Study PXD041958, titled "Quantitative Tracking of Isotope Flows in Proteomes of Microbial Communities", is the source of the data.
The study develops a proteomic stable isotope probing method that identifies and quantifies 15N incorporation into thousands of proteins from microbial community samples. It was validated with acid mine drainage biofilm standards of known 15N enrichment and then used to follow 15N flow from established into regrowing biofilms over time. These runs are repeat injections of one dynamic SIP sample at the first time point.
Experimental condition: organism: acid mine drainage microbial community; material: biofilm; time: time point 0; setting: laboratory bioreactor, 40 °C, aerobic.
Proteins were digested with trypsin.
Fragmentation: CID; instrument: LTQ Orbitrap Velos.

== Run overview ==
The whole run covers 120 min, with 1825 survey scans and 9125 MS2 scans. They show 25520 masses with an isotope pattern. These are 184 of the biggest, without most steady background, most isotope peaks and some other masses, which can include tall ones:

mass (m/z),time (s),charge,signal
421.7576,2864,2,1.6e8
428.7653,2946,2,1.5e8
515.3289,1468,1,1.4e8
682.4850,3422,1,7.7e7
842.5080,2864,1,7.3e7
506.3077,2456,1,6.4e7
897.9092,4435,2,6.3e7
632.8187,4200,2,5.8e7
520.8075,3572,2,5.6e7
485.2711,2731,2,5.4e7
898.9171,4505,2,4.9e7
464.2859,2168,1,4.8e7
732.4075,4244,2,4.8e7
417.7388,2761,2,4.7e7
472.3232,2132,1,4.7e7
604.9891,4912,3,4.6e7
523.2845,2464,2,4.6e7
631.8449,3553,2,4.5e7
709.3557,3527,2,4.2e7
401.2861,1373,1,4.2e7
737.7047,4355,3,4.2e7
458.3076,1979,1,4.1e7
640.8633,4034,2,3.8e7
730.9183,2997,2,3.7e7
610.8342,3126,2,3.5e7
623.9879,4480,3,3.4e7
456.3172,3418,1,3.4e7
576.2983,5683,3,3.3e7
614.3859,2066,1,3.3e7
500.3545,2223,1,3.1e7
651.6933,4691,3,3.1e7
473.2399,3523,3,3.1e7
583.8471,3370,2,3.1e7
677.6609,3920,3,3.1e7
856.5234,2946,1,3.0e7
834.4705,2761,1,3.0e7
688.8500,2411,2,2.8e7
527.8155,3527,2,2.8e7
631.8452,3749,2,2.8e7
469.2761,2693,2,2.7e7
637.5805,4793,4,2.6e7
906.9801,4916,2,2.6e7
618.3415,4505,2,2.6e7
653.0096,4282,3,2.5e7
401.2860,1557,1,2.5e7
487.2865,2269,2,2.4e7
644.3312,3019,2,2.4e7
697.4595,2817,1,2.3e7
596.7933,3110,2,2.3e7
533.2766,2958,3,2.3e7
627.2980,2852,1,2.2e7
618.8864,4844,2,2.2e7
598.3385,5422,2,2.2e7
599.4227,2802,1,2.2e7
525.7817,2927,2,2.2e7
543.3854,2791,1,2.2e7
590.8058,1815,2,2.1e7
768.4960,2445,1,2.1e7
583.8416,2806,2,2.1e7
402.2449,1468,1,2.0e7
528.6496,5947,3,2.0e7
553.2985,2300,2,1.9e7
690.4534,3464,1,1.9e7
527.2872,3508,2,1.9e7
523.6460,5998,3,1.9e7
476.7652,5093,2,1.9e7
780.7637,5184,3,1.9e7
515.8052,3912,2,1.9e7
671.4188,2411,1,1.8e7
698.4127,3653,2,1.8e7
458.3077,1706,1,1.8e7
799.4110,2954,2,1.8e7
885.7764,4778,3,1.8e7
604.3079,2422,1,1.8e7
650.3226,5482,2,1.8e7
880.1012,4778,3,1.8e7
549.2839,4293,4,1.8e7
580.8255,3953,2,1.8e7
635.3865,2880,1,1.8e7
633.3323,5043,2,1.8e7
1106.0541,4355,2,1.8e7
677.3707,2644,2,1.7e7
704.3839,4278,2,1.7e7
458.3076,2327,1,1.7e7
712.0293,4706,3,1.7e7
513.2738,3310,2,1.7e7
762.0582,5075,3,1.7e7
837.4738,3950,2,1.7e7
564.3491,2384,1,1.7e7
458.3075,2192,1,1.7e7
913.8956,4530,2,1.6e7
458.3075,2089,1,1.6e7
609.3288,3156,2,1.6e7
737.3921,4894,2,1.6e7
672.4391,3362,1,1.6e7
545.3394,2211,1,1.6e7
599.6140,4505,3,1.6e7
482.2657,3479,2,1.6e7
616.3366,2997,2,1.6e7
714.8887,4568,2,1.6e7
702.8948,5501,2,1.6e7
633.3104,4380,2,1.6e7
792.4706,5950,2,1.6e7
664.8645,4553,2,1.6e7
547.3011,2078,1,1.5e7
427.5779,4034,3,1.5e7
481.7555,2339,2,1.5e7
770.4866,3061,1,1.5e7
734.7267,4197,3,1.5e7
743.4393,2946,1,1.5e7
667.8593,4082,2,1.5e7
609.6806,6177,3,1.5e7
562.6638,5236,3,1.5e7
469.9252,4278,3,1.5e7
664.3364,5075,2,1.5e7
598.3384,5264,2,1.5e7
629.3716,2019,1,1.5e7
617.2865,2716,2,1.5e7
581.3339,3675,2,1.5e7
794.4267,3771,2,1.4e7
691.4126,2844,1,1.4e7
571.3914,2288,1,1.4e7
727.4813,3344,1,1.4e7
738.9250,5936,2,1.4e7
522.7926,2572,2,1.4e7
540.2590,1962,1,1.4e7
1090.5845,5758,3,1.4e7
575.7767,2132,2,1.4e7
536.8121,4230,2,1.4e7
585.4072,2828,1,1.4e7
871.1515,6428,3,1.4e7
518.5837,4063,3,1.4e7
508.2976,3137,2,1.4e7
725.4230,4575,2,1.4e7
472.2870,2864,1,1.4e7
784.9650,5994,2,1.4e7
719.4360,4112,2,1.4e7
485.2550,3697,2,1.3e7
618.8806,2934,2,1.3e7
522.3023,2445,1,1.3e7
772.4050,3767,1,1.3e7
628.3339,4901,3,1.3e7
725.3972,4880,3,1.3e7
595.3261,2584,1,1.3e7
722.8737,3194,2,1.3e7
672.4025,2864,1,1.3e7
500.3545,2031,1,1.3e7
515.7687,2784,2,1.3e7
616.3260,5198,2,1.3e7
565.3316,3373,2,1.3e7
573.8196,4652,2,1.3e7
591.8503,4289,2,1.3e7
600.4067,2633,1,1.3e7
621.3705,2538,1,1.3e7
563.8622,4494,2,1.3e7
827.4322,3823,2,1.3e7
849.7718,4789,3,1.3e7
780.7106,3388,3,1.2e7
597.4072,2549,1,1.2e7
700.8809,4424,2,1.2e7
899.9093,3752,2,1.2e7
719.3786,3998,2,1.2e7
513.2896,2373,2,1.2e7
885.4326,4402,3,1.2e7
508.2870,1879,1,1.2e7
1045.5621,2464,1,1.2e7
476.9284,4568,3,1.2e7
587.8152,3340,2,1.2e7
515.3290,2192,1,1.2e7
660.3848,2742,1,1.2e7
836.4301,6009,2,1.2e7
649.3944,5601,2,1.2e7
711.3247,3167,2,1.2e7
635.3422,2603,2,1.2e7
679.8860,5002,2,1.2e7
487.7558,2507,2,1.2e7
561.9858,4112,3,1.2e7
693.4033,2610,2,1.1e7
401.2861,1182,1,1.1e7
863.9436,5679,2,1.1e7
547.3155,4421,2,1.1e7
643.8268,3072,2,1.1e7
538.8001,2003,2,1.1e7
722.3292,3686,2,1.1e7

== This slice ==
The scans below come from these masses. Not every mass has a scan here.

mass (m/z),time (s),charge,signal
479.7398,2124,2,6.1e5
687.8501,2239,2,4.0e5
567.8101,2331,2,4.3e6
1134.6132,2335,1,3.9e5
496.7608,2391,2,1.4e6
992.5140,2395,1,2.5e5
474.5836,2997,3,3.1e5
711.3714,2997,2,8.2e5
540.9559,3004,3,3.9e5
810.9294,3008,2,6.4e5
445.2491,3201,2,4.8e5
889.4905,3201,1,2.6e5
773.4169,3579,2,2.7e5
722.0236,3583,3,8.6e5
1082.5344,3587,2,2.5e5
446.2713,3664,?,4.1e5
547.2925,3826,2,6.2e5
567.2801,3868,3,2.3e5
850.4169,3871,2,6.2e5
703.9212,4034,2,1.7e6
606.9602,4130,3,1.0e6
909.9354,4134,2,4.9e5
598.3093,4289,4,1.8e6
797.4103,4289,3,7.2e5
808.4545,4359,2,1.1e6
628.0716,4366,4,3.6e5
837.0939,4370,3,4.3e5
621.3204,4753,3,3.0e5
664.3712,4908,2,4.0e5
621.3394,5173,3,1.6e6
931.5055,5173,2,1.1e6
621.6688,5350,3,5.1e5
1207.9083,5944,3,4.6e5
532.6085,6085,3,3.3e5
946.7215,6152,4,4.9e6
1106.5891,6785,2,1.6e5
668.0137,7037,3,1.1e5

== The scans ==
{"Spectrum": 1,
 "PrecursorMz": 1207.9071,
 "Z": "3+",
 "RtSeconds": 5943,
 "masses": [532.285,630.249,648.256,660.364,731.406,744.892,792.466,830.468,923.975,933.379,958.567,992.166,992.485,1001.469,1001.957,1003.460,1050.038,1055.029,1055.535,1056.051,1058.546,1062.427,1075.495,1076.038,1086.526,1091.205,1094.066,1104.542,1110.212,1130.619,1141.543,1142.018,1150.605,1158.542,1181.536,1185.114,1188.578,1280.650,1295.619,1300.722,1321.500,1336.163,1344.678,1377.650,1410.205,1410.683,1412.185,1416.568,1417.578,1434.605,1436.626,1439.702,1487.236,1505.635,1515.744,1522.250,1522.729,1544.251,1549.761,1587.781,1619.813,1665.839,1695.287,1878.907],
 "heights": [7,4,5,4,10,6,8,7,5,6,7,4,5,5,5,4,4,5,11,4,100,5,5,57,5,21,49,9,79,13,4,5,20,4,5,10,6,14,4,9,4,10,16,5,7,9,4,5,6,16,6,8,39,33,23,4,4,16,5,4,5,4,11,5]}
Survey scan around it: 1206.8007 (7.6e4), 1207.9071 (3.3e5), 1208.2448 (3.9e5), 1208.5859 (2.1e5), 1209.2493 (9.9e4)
Best hit: YEGPSGGPGMQEMLAPTANLMGMGLGDKVALVTDGR selected as M+1 (0.99)
Identified fragments:
660.364  y6+
731.406  y7+
830.468  y8+
958.567  y9+
1130.619  y11+
1300.722  y13+
744.892  y15++
1619.813  y16+
923.975  y18++
1058.546  y21++
1094.066  y22++
1150.605  y23++
1280.650  y25++
1344.678  y26++
1410.205  y27++
1487.236  y29++
1515.744  y30++
1544.251  y31++
1587.781  y32++
1091.205  y33+++
1110.212  y34+++
648.256  b7+
933.379  b10+
1321.500  b13+
1434.605  b14+
1505.635  b15+
1695.287  b34++
1050.038  y21-NH3++
1336.163  y26-NH3++
630.249  b7-H2O+
1416.568  b14-H2O+
1417.578  b14-NH3+

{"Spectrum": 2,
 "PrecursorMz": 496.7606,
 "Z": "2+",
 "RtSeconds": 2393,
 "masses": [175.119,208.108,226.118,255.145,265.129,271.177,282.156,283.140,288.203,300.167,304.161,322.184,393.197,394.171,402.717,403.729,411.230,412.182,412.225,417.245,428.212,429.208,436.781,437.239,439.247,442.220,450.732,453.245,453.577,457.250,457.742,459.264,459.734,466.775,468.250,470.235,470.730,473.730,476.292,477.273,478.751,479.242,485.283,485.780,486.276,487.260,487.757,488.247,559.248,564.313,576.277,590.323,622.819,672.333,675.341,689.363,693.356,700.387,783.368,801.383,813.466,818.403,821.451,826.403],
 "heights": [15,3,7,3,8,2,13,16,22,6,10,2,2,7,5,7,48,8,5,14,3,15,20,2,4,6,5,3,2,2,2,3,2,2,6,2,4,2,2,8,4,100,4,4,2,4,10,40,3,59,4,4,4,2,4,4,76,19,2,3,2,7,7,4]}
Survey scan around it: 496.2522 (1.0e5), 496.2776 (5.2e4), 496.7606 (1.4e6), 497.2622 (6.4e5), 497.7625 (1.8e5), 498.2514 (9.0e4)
Best hit: GNKEFLER (0.99)
Identified fragments:
175.119  y1+
304.161  y2+
417.245  y3+
564.313  y4+
693.356  y5+
821.451  y6+
411.230  y6++
468.250  y7++
300.167  b3+
429.208  b4+
576.277  b5+
689.363  b6+
818.403  b7+
675.341  y5-H2O+
402.717  y6-NH3++
459.734  y7-NH3++
282.156  b3-H2O+
283.140  b3-NH3+
412.182  b4-NH3+
559.248  b5-NH3+
672.333  b6-NH3+
801.383  b7-NH3+
487.757  precursor-H2O++
488.247  precursor-NH3++

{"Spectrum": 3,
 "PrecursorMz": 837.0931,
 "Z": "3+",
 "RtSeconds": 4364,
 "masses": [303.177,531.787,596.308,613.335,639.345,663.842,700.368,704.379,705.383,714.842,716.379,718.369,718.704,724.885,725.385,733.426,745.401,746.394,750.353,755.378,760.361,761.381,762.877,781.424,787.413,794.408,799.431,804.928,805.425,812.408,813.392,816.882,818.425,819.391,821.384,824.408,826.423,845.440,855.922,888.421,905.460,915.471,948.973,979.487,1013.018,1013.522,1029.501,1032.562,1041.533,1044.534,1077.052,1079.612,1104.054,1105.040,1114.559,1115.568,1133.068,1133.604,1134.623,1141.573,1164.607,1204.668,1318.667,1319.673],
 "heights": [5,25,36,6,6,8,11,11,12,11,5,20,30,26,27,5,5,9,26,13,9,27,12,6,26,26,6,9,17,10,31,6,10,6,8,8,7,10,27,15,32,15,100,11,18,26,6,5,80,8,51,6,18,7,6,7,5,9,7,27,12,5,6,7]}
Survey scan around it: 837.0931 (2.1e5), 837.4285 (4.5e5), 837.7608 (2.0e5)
Best hit: GAVEAGKSVSVFADETRPYLQ(deam)GAR (0.95)
Identified fragments:
303.177  y3+
805.425  y7+
531.787  y9++
596.308  y10++
762.877  y13++
812.408  y14++
855.922  y15++
905.460  y16++
948.973  y17++
1013.018  y18++
1041.533  y19++
1077.052  y20++
1141.573  y21++
761.381  y21+++
794.408  y22+++
613.335  b7+
700.368  b8+
799.431  b9+
1318.667  b14+
1104.054  b21++
1133.068  y21-NH3++
781.424  b9-H2O+
1115.568  b12-NH3+
1013.522  y18++ 13C
1319.673  b14+ 13C

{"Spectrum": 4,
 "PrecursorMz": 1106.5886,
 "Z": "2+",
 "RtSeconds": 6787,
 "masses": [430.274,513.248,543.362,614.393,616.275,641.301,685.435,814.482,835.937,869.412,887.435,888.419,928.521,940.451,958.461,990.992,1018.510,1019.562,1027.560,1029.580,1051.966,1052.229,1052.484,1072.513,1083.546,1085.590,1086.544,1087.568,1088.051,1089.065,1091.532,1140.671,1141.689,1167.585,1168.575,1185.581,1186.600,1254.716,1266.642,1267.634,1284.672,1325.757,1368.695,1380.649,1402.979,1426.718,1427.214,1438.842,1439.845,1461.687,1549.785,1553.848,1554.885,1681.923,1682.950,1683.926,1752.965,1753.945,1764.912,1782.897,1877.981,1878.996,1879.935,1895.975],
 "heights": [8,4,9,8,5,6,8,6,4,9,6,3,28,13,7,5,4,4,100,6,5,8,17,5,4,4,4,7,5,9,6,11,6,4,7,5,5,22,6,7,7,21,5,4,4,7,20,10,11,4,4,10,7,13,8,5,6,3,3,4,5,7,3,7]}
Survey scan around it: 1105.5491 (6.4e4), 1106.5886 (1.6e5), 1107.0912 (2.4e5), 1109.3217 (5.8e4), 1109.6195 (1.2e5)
Best hit: GTPGFAGADLANLVNEAALLAAR (0.99)
Identified fragments:
430.274  y4+
543.362  y5+
614.393  y6+
685.435  y7+
814.482  y8+
928.521  y9+
1140.671  y11+
1254.716  y12+
1325.757  y13+
1438.842  y14+
1553.848  y15+
1681.923  y17+
1752.965  y18+
1027.560  y21++
887.435  b10+
958.461  b11+
1072.513  b12+
1185.581  b13+
1284.672  b14+
1782.897  b19+
1895.975  b20+
513.248  b6-H2O+
641.301  b8-H2O+
869.412  b10-H2O+
940.451  b11-H2O+
1167.585  b13-H2O+
1168.575  b13-NH3+
1266.642  b14-H2O+
1267.634  b14-NH3+
1764.912  b19-H2O+
1877.981  b20-H2O+
1878.996  b20-NH3+
1439.845  y14+ 13C

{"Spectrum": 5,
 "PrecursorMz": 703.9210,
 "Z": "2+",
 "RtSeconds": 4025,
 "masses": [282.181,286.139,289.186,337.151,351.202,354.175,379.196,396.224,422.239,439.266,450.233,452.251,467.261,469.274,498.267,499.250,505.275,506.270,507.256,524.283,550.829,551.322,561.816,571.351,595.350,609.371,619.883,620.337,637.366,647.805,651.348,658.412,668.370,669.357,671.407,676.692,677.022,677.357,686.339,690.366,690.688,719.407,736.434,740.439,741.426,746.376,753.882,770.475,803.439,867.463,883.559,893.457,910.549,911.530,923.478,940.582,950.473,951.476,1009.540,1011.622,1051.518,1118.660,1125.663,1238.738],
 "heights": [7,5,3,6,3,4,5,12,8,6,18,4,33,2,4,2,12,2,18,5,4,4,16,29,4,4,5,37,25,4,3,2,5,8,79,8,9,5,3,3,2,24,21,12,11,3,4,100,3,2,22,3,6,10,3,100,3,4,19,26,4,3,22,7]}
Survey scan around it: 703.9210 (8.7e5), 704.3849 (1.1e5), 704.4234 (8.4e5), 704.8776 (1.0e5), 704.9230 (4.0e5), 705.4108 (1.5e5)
Best hit: PALNAGIVPATIAAK (0.99)
Identified fragments:
289.186  y3+
671.407  y7+
770.475  y8+
883.559  y9+
940.582  y10+
1011.622  y11+
1125.663  y12+
1238.738  y13+
282.181  b3+
396.224  b4+
467.261  b5+
524.283  b6+
637.366  b7+
736.434  b8+
1118.660  b12+
379.196  b4-NH3+
450.233  b5-NH3+
506.270  b6-H2O+
507.256  b6-NH3+
620.337  b7-NH3+
719.407  b8-NH3+
439.266  a5+
609.371  a7+

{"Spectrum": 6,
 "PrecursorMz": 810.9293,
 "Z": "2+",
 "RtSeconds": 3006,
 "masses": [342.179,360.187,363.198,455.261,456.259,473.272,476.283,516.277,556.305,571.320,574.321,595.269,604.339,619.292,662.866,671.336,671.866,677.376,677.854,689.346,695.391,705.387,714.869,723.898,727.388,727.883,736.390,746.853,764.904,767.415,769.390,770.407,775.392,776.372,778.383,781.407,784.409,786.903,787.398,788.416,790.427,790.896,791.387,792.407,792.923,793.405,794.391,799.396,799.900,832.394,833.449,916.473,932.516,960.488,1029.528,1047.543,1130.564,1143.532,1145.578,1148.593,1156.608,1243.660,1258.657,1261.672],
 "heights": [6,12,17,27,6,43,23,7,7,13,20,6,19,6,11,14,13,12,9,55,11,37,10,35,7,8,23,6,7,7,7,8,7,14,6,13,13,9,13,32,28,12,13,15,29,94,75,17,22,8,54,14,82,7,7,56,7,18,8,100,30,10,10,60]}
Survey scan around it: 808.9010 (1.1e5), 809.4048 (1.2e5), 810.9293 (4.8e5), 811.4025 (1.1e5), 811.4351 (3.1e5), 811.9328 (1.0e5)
Best hit: SSGKLTDVQTQLSTR (0.99)
Identified fragments:
363.198  y3+
476.283  y4+
604.339  y5+
705.387  y6+
833.449  y7+
932.516  y8+
1047.543  y9+
1148.593  y10+
1261.672  y11+
695.391  y12++
723.898  y13++
767.415  y14++
360.187  b4+
473.272  b5+
574.321  b6+
689.346  b7+
788.416  b8+
916.473  b9+
1145.578  b11+
1258.657  b12+
1029.528  y9-H2O+
1243.660  y11-H2O+
342.179  b4-H2O+
455.261  b5-H2O+
556.305  b6-H2O+
671.336  b7-H2O+
770.407  b8-H2O+
714.869  b14-H2O++

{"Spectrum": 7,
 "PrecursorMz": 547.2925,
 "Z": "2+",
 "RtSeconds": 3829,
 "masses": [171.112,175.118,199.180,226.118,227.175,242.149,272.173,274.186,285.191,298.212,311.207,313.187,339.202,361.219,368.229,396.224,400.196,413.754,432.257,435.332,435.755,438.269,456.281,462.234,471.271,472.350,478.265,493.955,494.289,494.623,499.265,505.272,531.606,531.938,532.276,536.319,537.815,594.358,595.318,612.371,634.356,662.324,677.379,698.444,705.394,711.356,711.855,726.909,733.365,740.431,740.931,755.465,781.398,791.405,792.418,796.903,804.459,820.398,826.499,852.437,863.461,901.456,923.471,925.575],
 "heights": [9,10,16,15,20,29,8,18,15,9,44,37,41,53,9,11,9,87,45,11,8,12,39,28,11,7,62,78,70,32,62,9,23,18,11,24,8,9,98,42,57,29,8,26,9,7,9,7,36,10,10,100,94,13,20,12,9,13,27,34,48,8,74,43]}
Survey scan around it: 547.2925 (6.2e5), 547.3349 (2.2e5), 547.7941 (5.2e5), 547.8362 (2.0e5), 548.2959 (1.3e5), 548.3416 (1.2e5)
Best hit: AVAAWYASVR (0.99)
Identified fragments:
175.118  y1+
274.186  y2+
361.219  y3+
432.257  y4+
595.318  y5+
781.398  y6+
852.437  y7+
923.471  y8+
171.112  b2+
242.149  b3+
313.187  b4+
499.265  b5+
662.324  b6+
733.365  b7+
820.398  b8+
901.456  b9-H2O+
285.191  a4+
471.271  a5+

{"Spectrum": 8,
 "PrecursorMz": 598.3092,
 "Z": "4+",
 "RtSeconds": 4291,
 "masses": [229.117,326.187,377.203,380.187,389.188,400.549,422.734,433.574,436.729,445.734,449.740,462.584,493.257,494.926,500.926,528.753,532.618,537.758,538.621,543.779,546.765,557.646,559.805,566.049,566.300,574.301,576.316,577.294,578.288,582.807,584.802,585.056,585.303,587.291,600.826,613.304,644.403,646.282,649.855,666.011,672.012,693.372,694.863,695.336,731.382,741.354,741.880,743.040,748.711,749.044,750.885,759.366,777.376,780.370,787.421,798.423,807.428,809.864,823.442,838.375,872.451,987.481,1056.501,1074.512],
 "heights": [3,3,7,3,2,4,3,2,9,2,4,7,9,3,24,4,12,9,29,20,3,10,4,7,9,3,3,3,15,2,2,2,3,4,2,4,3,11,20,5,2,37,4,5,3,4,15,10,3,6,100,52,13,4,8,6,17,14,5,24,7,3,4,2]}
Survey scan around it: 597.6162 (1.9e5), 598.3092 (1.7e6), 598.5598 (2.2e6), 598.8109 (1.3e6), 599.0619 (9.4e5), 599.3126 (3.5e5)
Best hit: EAKDYGLIDSVITSHRIDTEK (0.99)
Identified fragments:
377.203  y3+
449.740  y7++
493.257  y8++
543.779  y9++
400.549  y10+++
649.855  y11++
433.574  y11+++
693.372  y12++
462.584  y12+++
750.885  y13++
500.926  y13+++
807.428  y14++
538.621  y14+++
576.316  y15+++
566.049  y20++++
777.376  b7+
389.188  b7++
445.734  b8++
546.765  b10++
672.012  b18+++
748.711  b20+++
741.880  y13-H2O++
798.423  y14-H2O++
646.282  b6-H2O+
759.366  b7-H2O+
380.187  b7-H2O++
872.451  b8-H2O+
436.729  b8-H2O++
987.481  b9-H2O+
1074.512  b10-H2O+
537.758  b10-H2O++
587.291  b11-H2O++
229.117  internal ID
566.300  y20++++ 13C
749.044  b20+++ 13C

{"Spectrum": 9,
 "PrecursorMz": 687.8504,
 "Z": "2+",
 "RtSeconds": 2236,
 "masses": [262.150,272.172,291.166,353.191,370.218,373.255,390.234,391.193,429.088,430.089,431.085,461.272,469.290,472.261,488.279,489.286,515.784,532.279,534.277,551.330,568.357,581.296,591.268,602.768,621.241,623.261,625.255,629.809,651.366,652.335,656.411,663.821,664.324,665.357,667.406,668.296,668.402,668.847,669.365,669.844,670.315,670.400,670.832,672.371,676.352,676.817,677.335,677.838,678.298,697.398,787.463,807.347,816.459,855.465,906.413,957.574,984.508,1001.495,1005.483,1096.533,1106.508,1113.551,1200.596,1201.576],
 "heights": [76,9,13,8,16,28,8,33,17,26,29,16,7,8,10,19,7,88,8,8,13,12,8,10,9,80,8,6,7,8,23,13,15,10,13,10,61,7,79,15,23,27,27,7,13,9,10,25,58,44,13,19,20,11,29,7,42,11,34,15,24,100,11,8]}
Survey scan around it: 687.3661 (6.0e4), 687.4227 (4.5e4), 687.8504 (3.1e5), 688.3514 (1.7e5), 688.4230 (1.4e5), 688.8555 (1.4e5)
Best hit: VNRVVESAQ(deam)ESR (0.99)
Identified fragments:
262.150  y2+
391.193  y3+
591.268  y5+
678.298  y6+
807.347  y7+
906.413  y8+
1005.483  y9+
581.296  y10++
370.218  b3+
469.290  b4+
568.357  b5+
697.398  b6+
855.465  b8+
984.508  b9+
1113.551  b10+
629.809  y11-NH3++
353.191  b3-NH3+
551.330  b5-NH3+
1096.533  b10-NH3+

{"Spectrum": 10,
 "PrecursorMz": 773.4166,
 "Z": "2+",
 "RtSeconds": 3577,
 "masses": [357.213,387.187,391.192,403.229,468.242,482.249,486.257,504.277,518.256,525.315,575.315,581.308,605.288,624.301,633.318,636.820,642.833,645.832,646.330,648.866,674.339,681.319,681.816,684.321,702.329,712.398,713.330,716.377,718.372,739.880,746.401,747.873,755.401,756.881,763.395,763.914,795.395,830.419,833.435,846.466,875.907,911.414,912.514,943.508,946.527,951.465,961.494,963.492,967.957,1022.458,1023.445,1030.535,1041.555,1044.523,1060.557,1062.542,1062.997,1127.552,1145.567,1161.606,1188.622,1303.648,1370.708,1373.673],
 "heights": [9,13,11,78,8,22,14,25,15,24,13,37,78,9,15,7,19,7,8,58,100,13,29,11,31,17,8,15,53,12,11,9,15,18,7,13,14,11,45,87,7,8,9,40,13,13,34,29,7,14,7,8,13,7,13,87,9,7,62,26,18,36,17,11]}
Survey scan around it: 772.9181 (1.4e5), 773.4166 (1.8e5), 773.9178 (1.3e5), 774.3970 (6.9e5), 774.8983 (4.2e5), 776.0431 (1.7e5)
Best hit: LKDQNLSLELTDR selected as M+1 (0.99)
Identified fragments:
391.192  y3+
504.277  y4+
633.318  y5+
746.401  y6+
833.435  y7+
946.527  y8+
1060.557  y9+
1188.622  y10+
1303.648  y11+
716.377  y12++
357.213  b3+
712.398  b6+
912.514  b8+
1041.555  b9+
1370.708  b12+
468.242  b4-NH3+
581.308  b5-H2O+
763.914  precursor-H2O++

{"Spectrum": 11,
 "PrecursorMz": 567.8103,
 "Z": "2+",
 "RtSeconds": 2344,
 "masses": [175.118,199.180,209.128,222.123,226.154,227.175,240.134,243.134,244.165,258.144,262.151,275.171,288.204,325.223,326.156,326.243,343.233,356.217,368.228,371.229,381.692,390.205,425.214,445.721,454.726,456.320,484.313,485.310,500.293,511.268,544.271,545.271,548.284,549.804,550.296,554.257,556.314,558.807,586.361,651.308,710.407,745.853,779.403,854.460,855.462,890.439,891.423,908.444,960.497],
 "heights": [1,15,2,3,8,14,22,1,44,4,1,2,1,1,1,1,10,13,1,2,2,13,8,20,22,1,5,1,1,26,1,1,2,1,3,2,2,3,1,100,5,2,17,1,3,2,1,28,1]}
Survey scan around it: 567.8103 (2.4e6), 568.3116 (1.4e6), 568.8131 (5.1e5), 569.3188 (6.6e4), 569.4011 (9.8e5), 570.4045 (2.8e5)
Best hit: ILEKPEYSR (0.99)
Identified fragments:
175.118  y1+
262.151  y2+
425.214  y3+
554.257  y4+
651.308  y5+
326.156  y5++
779.403  y6+
390.205  y6++
908.444  y7+
454.726  y7++
511.268  y8++
227.175  b2+
356.217  b3+
484.313  b4+
710.407  b6+
960.497  b8+
381.692  y6-NH3++
890.439  y7-H2O+
891.423  y7-NH3+
445.721  y7-H2O++
855.462  b7-H2O+
199.180  a2+
456.320  a4+
558.807  precursor-H2O++
226.154  internal KP
240.134  internal EK-H2O
243.134  internal LE
258.144  internal EK
371.229  internal LEK

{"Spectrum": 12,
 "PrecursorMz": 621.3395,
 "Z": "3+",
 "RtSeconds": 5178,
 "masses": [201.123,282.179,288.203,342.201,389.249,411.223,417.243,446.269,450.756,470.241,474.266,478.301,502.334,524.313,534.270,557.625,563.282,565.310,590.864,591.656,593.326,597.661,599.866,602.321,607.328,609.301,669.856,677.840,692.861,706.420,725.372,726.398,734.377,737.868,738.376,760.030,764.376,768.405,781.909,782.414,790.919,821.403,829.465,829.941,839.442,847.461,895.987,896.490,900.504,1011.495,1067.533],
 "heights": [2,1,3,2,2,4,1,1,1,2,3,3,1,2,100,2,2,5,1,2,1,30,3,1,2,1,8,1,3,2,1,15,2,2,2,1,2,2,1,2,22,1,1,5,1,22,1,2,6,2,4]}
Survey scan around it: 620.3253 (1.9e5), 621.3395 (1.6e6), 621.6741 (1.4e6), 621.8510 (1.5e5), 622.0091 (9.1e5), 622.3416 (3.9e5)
Best hit: APIEITNMTGKLDIFAK (0.99)
Identified fragments:
478.301  y4+
593.326  y5+
446.269  y8++
669.856  y12++
726.398  y13++
790.919  y14++
847.461  y15++
565.310  y15+++
895.987  y16++
597.661  y16+++
282.179  b3+
411.223  b4+
692.861  b13++
201.123  y2-NH3+
781.909  y14-H2O++
342.201  internal LDI
782.414  y14-H2O++ 13C
896.490  y16++ 13C

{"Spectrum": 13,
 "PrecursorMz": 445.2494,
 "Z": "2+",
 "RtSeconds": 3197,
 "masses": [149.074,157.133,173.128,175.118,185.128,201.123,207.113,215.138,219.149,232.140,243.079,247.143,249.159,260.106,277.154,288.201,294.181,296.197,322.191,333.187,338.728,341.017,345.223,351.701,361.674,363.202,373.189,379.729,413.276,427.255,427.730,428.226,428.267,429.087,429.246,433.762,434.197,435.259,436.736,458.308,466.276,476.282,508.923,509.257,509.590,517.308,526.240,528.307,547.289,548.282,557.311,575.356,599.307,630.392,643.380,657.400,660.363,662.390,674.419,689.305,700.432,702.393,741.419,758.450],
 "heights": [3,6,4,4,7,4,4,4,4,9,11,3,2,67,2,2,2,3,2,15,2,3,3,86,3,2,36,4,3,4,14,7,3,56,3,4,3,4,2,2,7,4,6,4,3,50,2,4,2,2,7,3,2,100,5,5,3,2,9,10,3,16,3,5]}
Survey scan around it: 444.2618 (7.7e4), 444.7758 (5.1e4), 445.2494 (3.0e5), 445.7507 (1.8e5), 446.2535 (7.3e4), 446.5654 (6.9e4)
Best hit: MQIALTGR (0.99)
Identified fragments:
175.118  y1+
232.140  y2+
333.187  y3+
517.308  y5+
630.392  y6+
758.450  y7+
379.729  y7++
260.106  b2+
373.189  b3+
557.311  b5+
429.246  y4-NH3+
741.419  y7-NH3+
243.079  b2-NH3+
436.736  precursor-NH3++
157.133  internal IA-CO
185.128  internal IA
215.138  internal LT

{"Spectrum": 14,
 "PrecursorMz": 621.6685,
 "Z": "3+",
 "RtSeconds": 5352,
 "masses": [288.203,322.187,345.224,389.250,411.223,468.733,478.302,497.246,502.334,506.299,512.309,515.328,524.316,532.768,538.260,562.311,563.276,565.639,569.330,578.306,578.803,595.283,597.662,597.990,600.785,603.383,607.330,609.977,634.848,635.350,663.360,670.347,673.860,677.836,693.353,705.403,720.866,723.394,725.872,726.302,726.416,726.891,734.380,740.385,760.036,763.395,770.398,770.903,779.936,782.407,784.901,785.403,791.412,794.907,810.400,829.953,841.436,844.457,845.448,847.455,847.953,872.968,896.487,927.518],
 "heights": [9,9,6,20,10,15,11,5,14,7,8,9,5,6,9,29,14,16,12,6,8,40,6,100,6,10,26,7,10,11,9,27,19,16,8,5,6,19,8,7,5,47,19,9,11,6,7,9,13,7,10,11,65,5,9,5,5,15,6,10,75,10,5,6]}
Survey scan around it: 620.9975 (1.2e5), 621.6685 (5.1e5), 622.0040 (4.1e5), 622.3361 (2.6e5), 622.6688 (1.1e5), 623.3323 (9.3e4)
Compared with scan 12, the neutral mass is about 0.99 Da heavier. Recurring here: scan 12's b4+ and y4+. Shifted by that mass, divided by the ion's charge: that scan's b13++ to 693.353, y12++ to 670.347, y13++ to 726.891, y14++ to 791.412, y15++ to 847.953.
Best hit: APIEITN(deam)MTGKLDIFAK (0.90)
Identified fragments:
478.302  y4+
562.311  y10++
670.347  y12++
726.891  y13++
791.412  y14++
847.953  y15++
565.639  y15+++
896.487  y16++
597.990  y16+++
411.223  b4+
740.385  b7+
693.353  b13++
782.407  y14-H2O++
506.299  b5-H2O+

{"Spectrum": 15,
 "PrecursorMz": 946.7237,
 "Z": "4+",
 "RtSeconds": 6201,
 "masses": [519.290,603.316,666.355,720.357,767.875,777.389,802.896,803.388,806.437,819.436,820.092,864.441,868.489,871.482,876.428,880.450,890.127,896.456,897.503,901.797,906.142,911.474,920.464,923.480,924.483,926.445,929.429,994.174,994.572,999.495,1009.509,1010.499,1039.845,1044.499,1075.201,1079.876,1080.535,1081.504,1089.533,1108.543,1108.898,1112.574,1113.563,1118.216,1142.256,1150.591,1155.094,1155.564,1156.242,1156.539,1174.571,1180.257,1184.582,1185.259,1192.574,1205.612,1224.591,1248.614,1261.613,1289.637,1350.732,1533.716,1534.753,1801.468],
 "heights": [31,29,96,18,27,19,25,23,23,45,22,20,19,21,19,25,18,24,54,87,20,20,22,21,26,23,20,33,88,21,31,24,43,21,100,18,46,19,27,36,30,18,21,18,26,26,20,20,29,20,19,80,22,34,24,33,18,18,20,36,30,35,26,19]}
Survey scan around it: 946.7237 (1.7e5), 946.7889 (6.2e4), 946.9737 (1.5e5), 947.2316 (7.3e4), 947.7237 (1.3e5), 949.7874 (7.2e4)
Best hit: unidentified

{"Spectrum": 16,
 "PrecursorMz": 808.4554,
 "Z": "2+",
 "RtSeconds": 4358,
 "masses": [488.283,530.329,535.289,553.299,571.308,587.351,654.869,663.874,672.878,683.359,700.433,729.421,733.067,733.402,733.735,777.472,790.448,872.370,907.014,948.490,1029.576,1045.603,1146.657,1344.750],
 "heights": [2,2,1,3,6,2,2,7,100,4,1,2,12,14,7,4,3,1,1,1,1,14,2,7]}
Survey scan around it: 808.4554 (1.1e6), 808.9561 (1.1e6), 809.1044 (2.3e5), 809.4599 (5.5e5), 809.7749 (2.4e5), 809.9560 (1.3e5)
Best hit: TGIPTTPTFIVGGQVK (0.90)
Identified fragments:
488.283  y5+
587.351  y6+
700.433  y7+
1045.603  y10+
1146.657  y11+
1344.750  y13+
672.878  y13++
729.421  y14++
571.308  b6+
663.874  y13-H2O++
553.299  b6-H2O+

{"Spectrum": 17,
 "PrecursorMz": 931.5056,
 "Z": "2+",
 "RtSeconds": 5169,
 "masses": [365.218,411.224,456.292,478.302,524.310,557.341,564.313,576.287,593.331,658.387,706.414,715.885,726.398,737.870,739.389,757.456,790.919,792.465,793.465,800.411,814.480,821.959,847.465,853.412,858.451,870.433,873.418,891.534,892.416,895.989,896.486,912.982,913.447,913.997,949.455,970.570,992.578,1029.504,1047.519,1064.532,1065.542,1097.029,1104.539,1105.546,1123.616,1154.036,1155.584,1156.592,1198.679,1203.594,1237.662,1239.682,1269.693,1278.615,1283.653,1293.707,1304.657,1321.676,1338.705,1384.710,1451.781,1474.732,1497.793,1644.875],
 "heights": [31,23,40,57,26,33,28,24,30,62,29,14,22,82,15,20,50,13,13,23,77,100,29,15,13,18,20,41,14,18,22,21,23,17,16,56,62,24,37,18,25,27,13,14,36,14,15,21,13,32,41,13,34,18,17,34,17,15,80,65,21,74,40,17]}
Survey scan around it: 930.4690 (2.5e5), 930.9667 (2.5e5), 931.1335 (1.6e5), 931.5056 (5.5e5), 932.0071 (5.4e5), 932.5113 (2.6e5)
The same neutral mass as scan 12, at another charge and at about the same time. The peaks in common include that scan's b4+, y4+, y5+, y13++, y14++, y15++ and y16++.
Best hit: APIEITNMTGKLDIFAK (0.99)
Identified fragments:
365.218  y3+
478.302  y4+
593.331  y5+
706.414  y6+
891.534  y8+
992.578  y9+
1123.616  y10+
1237.662  y11+
1338.705  y12+
1451.781  y13+
726.398  y13++
790.919  y14++
847.465  y15++
895.989  y16++
411.224  b4+
524.310  b5+
739.389  b7+
870.433  b8+
1156.592  b11+
1269.693  b12+
1384.710  b13+
1497.793  b14+
1644.875  b15+
858.451  b16++
1321.676  y12-NH3+
853.412  b8-NH3+
896.486  y16++ 13C

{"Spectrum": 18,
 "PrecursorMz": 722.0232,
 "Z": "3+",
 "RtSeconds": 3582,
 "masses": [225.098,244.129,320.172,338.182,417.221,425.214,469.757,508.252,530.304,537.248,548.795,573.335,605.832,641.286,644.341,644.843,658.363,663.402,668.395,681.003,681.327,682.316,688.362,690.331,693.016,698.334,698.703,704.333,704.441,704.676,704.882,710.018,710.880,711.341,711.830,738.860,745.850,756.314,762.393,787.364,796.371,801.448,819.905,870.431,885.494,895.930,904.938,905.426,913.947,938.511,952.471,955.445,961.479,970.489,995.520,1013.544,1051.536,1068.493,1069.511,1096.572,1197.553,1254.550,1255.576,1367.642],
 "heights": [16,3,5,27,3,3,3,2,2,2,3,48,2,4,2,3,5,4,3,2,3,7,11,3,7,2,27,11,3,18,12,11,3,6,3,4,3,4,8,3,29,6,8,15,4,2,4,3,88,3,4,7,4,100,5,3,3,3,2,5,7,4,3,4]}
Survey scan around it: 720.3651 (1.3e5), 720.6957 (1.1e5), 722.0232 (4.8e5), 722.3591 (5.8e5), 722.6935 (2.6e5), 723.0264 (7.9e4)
Best hit: SHISTDDAQITGHLDPITSR (0.99)
Identified fragments:
573.335  y5+
688.362  y6+
801.448  y7+
938.511  y8+
469.757  y8++
995.520  y9+
1096.572  y10+
548.795  y10++
704.882  y13++
762.393  y14++
819.905  y15++
870.431  y16++
913.947  y17++
970.489  y18++
693.016  y19+++
225.098  b2+
338.182  b3+
425.214  b4+
641.286  b6+
756.314  b7+
1068.493  b10+
682.316  b13++
738.860  b14++
796.371  b15++
904.938  y17-H2O++
905.426  y17-NH3++
961.479  y18-H2O++
320.172  b3-H2O+
508.252  b5-H2O+
787.364  b15-H2O++

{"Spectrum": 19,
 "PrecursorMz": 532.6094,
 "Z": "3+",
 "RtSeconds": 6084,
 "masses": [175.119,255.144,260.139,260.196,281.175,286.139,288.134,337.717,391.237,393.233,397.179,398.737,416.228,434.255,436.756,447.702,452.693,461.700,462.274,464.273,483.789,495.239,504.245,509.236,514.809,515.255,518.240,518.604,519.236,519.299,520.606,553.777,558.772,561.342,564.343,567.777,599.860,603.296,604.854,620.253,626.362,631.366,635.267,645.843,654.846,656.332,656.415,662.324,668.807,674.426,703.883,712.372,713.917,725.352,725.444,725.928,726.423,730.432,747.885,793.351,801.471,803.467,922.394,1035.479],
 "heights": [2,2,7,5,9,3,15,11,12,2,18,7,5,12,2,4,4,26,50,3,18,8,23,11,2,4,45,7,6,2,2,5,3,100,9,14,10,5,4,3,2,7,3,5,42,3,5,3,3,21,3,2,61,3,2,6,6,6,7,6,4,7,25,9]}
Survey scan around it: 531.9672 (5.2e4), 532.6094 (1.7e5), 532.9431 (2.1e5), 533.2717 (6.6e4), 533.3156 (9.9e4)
Best hit: TWKDFDEIVAMLK (0.99)
Identified fragments:
260.196  y2+
391.237  y3+
462.274  y4+
561.342  y5+
281.175  y5++
674.426  y6+
337.717  y6++
803.467  y7+
654.846  y11++
747.885  y12++
288.134  b2+
416.228  b3+
793.351  b6+
397.179  b6++
922.394  b7+
461.700  b7++
1035.479  b8+
518.240  b8++
567.777  b9++
603.296  b10++
725.352  b12++
393.233  y7-H2O++
645.843  y11-H2O++
452.693  b7-H2O++
509.236  b8-H2O++
558.772  b9-H2O++
260.139  a2+

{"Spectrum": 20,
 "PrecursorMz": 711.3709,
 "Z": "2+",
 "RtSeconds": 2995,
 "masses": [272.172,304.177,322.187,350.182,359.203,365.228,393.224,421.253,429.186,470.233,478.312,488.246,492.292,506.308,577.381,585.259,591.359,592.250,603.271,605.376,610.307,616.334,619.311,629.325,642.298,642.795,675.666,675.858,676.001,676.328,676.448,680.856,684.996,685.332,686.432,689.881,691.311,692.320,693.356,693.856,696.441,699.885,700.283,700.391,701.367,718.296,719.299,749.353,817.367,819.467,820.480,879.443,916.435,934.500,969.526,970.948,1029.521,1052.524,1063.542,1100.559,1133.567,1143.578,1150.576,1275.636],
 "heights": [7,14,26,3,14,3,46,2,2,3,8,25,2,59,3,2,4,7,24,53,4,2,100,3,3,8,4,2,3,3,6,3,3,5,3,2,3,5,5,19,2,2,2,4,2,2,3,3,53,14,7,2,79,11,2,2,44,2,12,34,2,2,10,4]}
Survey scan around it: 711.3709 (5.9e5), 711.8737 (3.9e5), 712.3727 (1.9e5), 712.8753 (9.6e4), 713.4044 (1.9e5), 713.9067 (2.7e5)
Best hit: AIHAIVVDDESPR (0.99)
Identified fragments:
272.172  y2+
359.203  y3+
488.246  y4+
603.271  y5+
718.296  y6+
817.367  y7+
916.435  y8+
1029.521  y9+
1100.559  y10+
619.311  y11++
675.858  y12++
322.187  b3+
393.224  b4+
506.308  b5+
605.376  b6+
819.467  b8+
934.500  b9+
1063.542  b10+
1150.576  b11+
470.233  y4-H2O+
585.259  y5-H2O+
700.283  y6-H2O+
610.307  y11-H2O++
304.177  b3-H2O+
686.432  b7-H2O+
365.228  a4+
478.312  a5+
577.381  a6+
421.253  internal HAIV

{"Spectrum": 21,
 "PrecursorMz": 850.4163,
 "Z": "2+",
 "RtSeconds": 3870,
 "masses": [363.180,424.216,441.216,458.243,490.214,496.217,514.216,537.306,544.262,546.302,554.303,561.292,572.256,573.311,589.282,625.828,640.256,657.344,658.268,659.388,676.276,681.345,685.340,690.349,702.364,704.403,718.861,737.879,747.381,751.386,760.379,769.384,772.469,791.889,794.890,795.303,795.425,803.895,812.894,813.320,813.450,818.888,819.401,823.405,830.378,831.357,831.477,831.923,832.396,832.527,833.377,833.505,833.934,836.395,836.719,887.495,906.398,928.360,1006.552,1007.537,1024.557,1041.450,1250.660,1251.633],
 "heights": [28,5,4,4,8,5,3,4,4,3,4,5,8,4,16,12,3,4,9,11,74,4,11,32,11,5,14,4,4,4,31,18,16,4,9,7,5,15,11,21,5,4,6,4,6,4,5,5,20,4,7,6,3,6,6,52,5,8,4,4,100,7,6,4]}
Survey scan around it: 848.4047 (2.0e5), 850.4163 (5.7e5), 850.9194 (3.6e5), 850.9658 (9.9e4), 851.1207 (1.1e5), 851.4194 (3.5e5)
Best hit: FLREILDHPEEGTSG (0.99)
Identified fragments:
676.276  y7+
928.360  y9+
1041.450  y10+
546.302  b4+
659.388  b5+
772.469  b6+
887.495  b7+
1024.557  b8+
1250.660  b10+
625.828  b10++
690.349  b11++
718.861  b12++
769.384  b13++
812.894  b14++
658.268  y7-H2O+
1006.552  b8-H2O+
1007.537  b8-NH3+
681.345  b11-H2O++
760.379  b13-H2O++
803.895  b14-H2O++
514.216  internal PEEGT

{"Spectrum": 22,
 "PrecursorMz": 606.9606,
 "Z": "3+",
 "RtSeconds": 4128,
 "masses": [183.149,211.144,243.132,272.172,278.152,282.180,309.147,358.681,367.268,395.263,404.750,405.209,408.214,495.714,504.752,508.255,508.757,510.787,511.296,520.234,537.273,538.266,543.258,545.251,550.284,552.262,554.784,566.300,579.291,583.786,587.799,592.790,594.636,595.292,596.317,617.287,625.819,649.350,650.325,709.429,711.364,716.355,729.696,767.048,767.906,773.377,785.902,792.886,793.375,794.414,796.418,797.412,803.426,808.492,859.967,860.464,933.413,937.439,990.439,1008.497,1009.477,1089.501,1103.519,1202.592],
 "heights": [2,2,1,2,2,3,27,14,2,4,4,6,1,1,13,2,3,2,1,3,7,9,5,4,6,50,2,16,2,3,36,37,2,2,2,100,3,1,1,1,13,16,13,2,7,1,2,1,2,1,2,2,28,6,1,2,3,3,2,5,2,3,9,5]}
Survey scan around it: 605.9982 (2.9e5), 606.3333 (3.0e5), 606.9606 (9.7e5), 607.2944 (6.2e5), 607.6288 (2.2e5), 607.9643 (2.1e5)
Best hit: SFTTHMVEGIVPN(deam)TER (0.99)
Identified fragments:
405.209  y3+
520.234  y4+
617.287  y5+
309.147  y5++
716.355  y6+
358.681  y6++
508.255  y9++
792.886  y14++
933.413  b8+
990.439  b9+
495.714  b9++
1103.519  b10+
552.262  b10++
1202.592  b11+
650.325  b12++
543.258  b10-H2O++
592.790  b11-H2O++
508.757  y9++ 13C

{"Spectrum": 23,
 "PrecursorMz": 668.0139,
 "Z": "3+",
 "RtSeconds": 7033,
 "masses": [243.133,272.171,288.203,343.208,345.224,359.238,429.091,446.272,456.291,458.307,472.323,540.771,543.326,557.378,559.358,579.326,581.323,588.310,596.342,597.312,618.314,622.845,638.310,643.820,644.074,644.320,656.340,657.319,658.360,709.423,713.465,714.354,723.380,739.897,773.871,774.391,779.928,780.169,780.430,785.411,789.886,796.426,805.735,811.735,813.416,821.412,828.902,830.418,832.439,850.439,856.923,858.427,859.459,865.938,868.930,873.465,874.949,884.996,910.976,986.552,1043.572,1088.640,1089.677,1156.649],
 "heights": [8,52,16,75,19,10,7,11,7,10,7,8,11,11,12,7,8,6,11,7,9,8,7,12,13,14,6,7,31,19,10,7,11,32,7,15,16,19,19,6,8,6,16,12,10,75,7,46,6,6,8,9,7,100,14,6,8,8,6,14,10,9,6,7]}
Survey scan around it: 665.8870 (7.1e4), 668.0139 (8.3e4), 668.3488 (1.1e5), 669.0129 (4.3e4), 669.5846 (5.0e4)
Best hit: QVSPAIIFMDEIDSIAPR (0.90)
Identified fragments:
272.171  y2+
343.208  y3+
456.291  y4+
543.326  y5+
658.360  y6+
596.342  b6+
709.423  b7+
638.310  y11-H2O++

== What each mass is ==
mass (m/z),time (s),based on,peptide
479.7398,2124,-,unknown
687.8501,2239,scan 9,VNRVVESAQ(deam)ESR
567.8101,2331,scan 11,ILEKPEYSR
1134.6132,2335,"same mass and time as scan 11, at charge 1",ILEKPEYSR
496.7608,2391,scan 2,GNKEFLER
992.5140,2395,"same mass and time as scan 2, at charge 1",GNKEFLER
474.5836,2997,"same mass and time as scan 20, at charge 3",AIHAIVVDDESPR
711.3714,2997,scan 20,AIHAIVVDDESPR
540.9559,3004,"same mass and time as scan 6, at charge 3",SSGKLTDVQTQLSTR
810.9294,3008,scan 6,SSGKLTDVQTQLSTR
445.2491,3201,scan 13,MQIALTGR
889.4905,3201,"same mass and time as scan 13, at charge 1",MQIALTGR
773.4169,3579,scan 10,LKDQNLSLELTDR selected as M+1
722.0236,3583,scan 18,SHISTDDAQITGHLDPITSR
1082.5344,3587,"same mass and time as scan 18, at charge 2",SHISTDDAQITGHLDPITSR
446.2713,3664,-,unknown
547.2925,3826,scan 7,AVAAWYASVR
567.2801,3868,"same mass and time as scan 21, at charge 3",FLREILDHPEEGTSG
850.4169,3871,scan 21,FLREILDHPEEGTSG
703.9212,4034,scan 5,PALNAGIVPATIAAK
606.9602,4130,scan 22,SFTTHMVEGIVPN(deam)TER
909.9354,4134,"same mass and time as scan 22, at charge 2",SFTTHMVEGIVPN(deam)TER
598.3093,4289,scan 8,EAKDYGLIDSVITSHRIDTEK
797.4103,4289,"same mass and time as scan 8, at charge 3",EAKDYGLIDSVITSHRIDTEK
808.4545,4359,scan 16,TGIPTTPTFIVGGQVK
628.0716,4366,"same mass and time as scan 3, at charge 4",GAVEAGKSVSVFADETRPYLQ(deam)GAR
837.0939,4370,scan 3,GAVEAGKSVSVFADETRPYLQ(deam)GAR
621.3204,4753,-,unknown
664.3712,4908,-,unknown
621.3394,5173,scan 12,APIEITNMTGKLDIFAK
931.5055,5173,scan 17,APIEITNMTGKLDIFAK
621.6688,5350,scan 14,APIEITN(deam)MTGKLDIFAK
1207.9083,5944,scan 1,YEGPSGGPGMQEMLAPTANLMGMGLGDKVALVTDGR selected as M+1
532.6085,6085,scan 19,TWKDFDEIVAMLK
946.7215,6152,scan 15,unknown
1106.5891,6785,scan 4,GTPGFAGADLANLVNEAALLAAR
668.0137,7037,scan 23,QVSPAIIFMDEIDSIAPR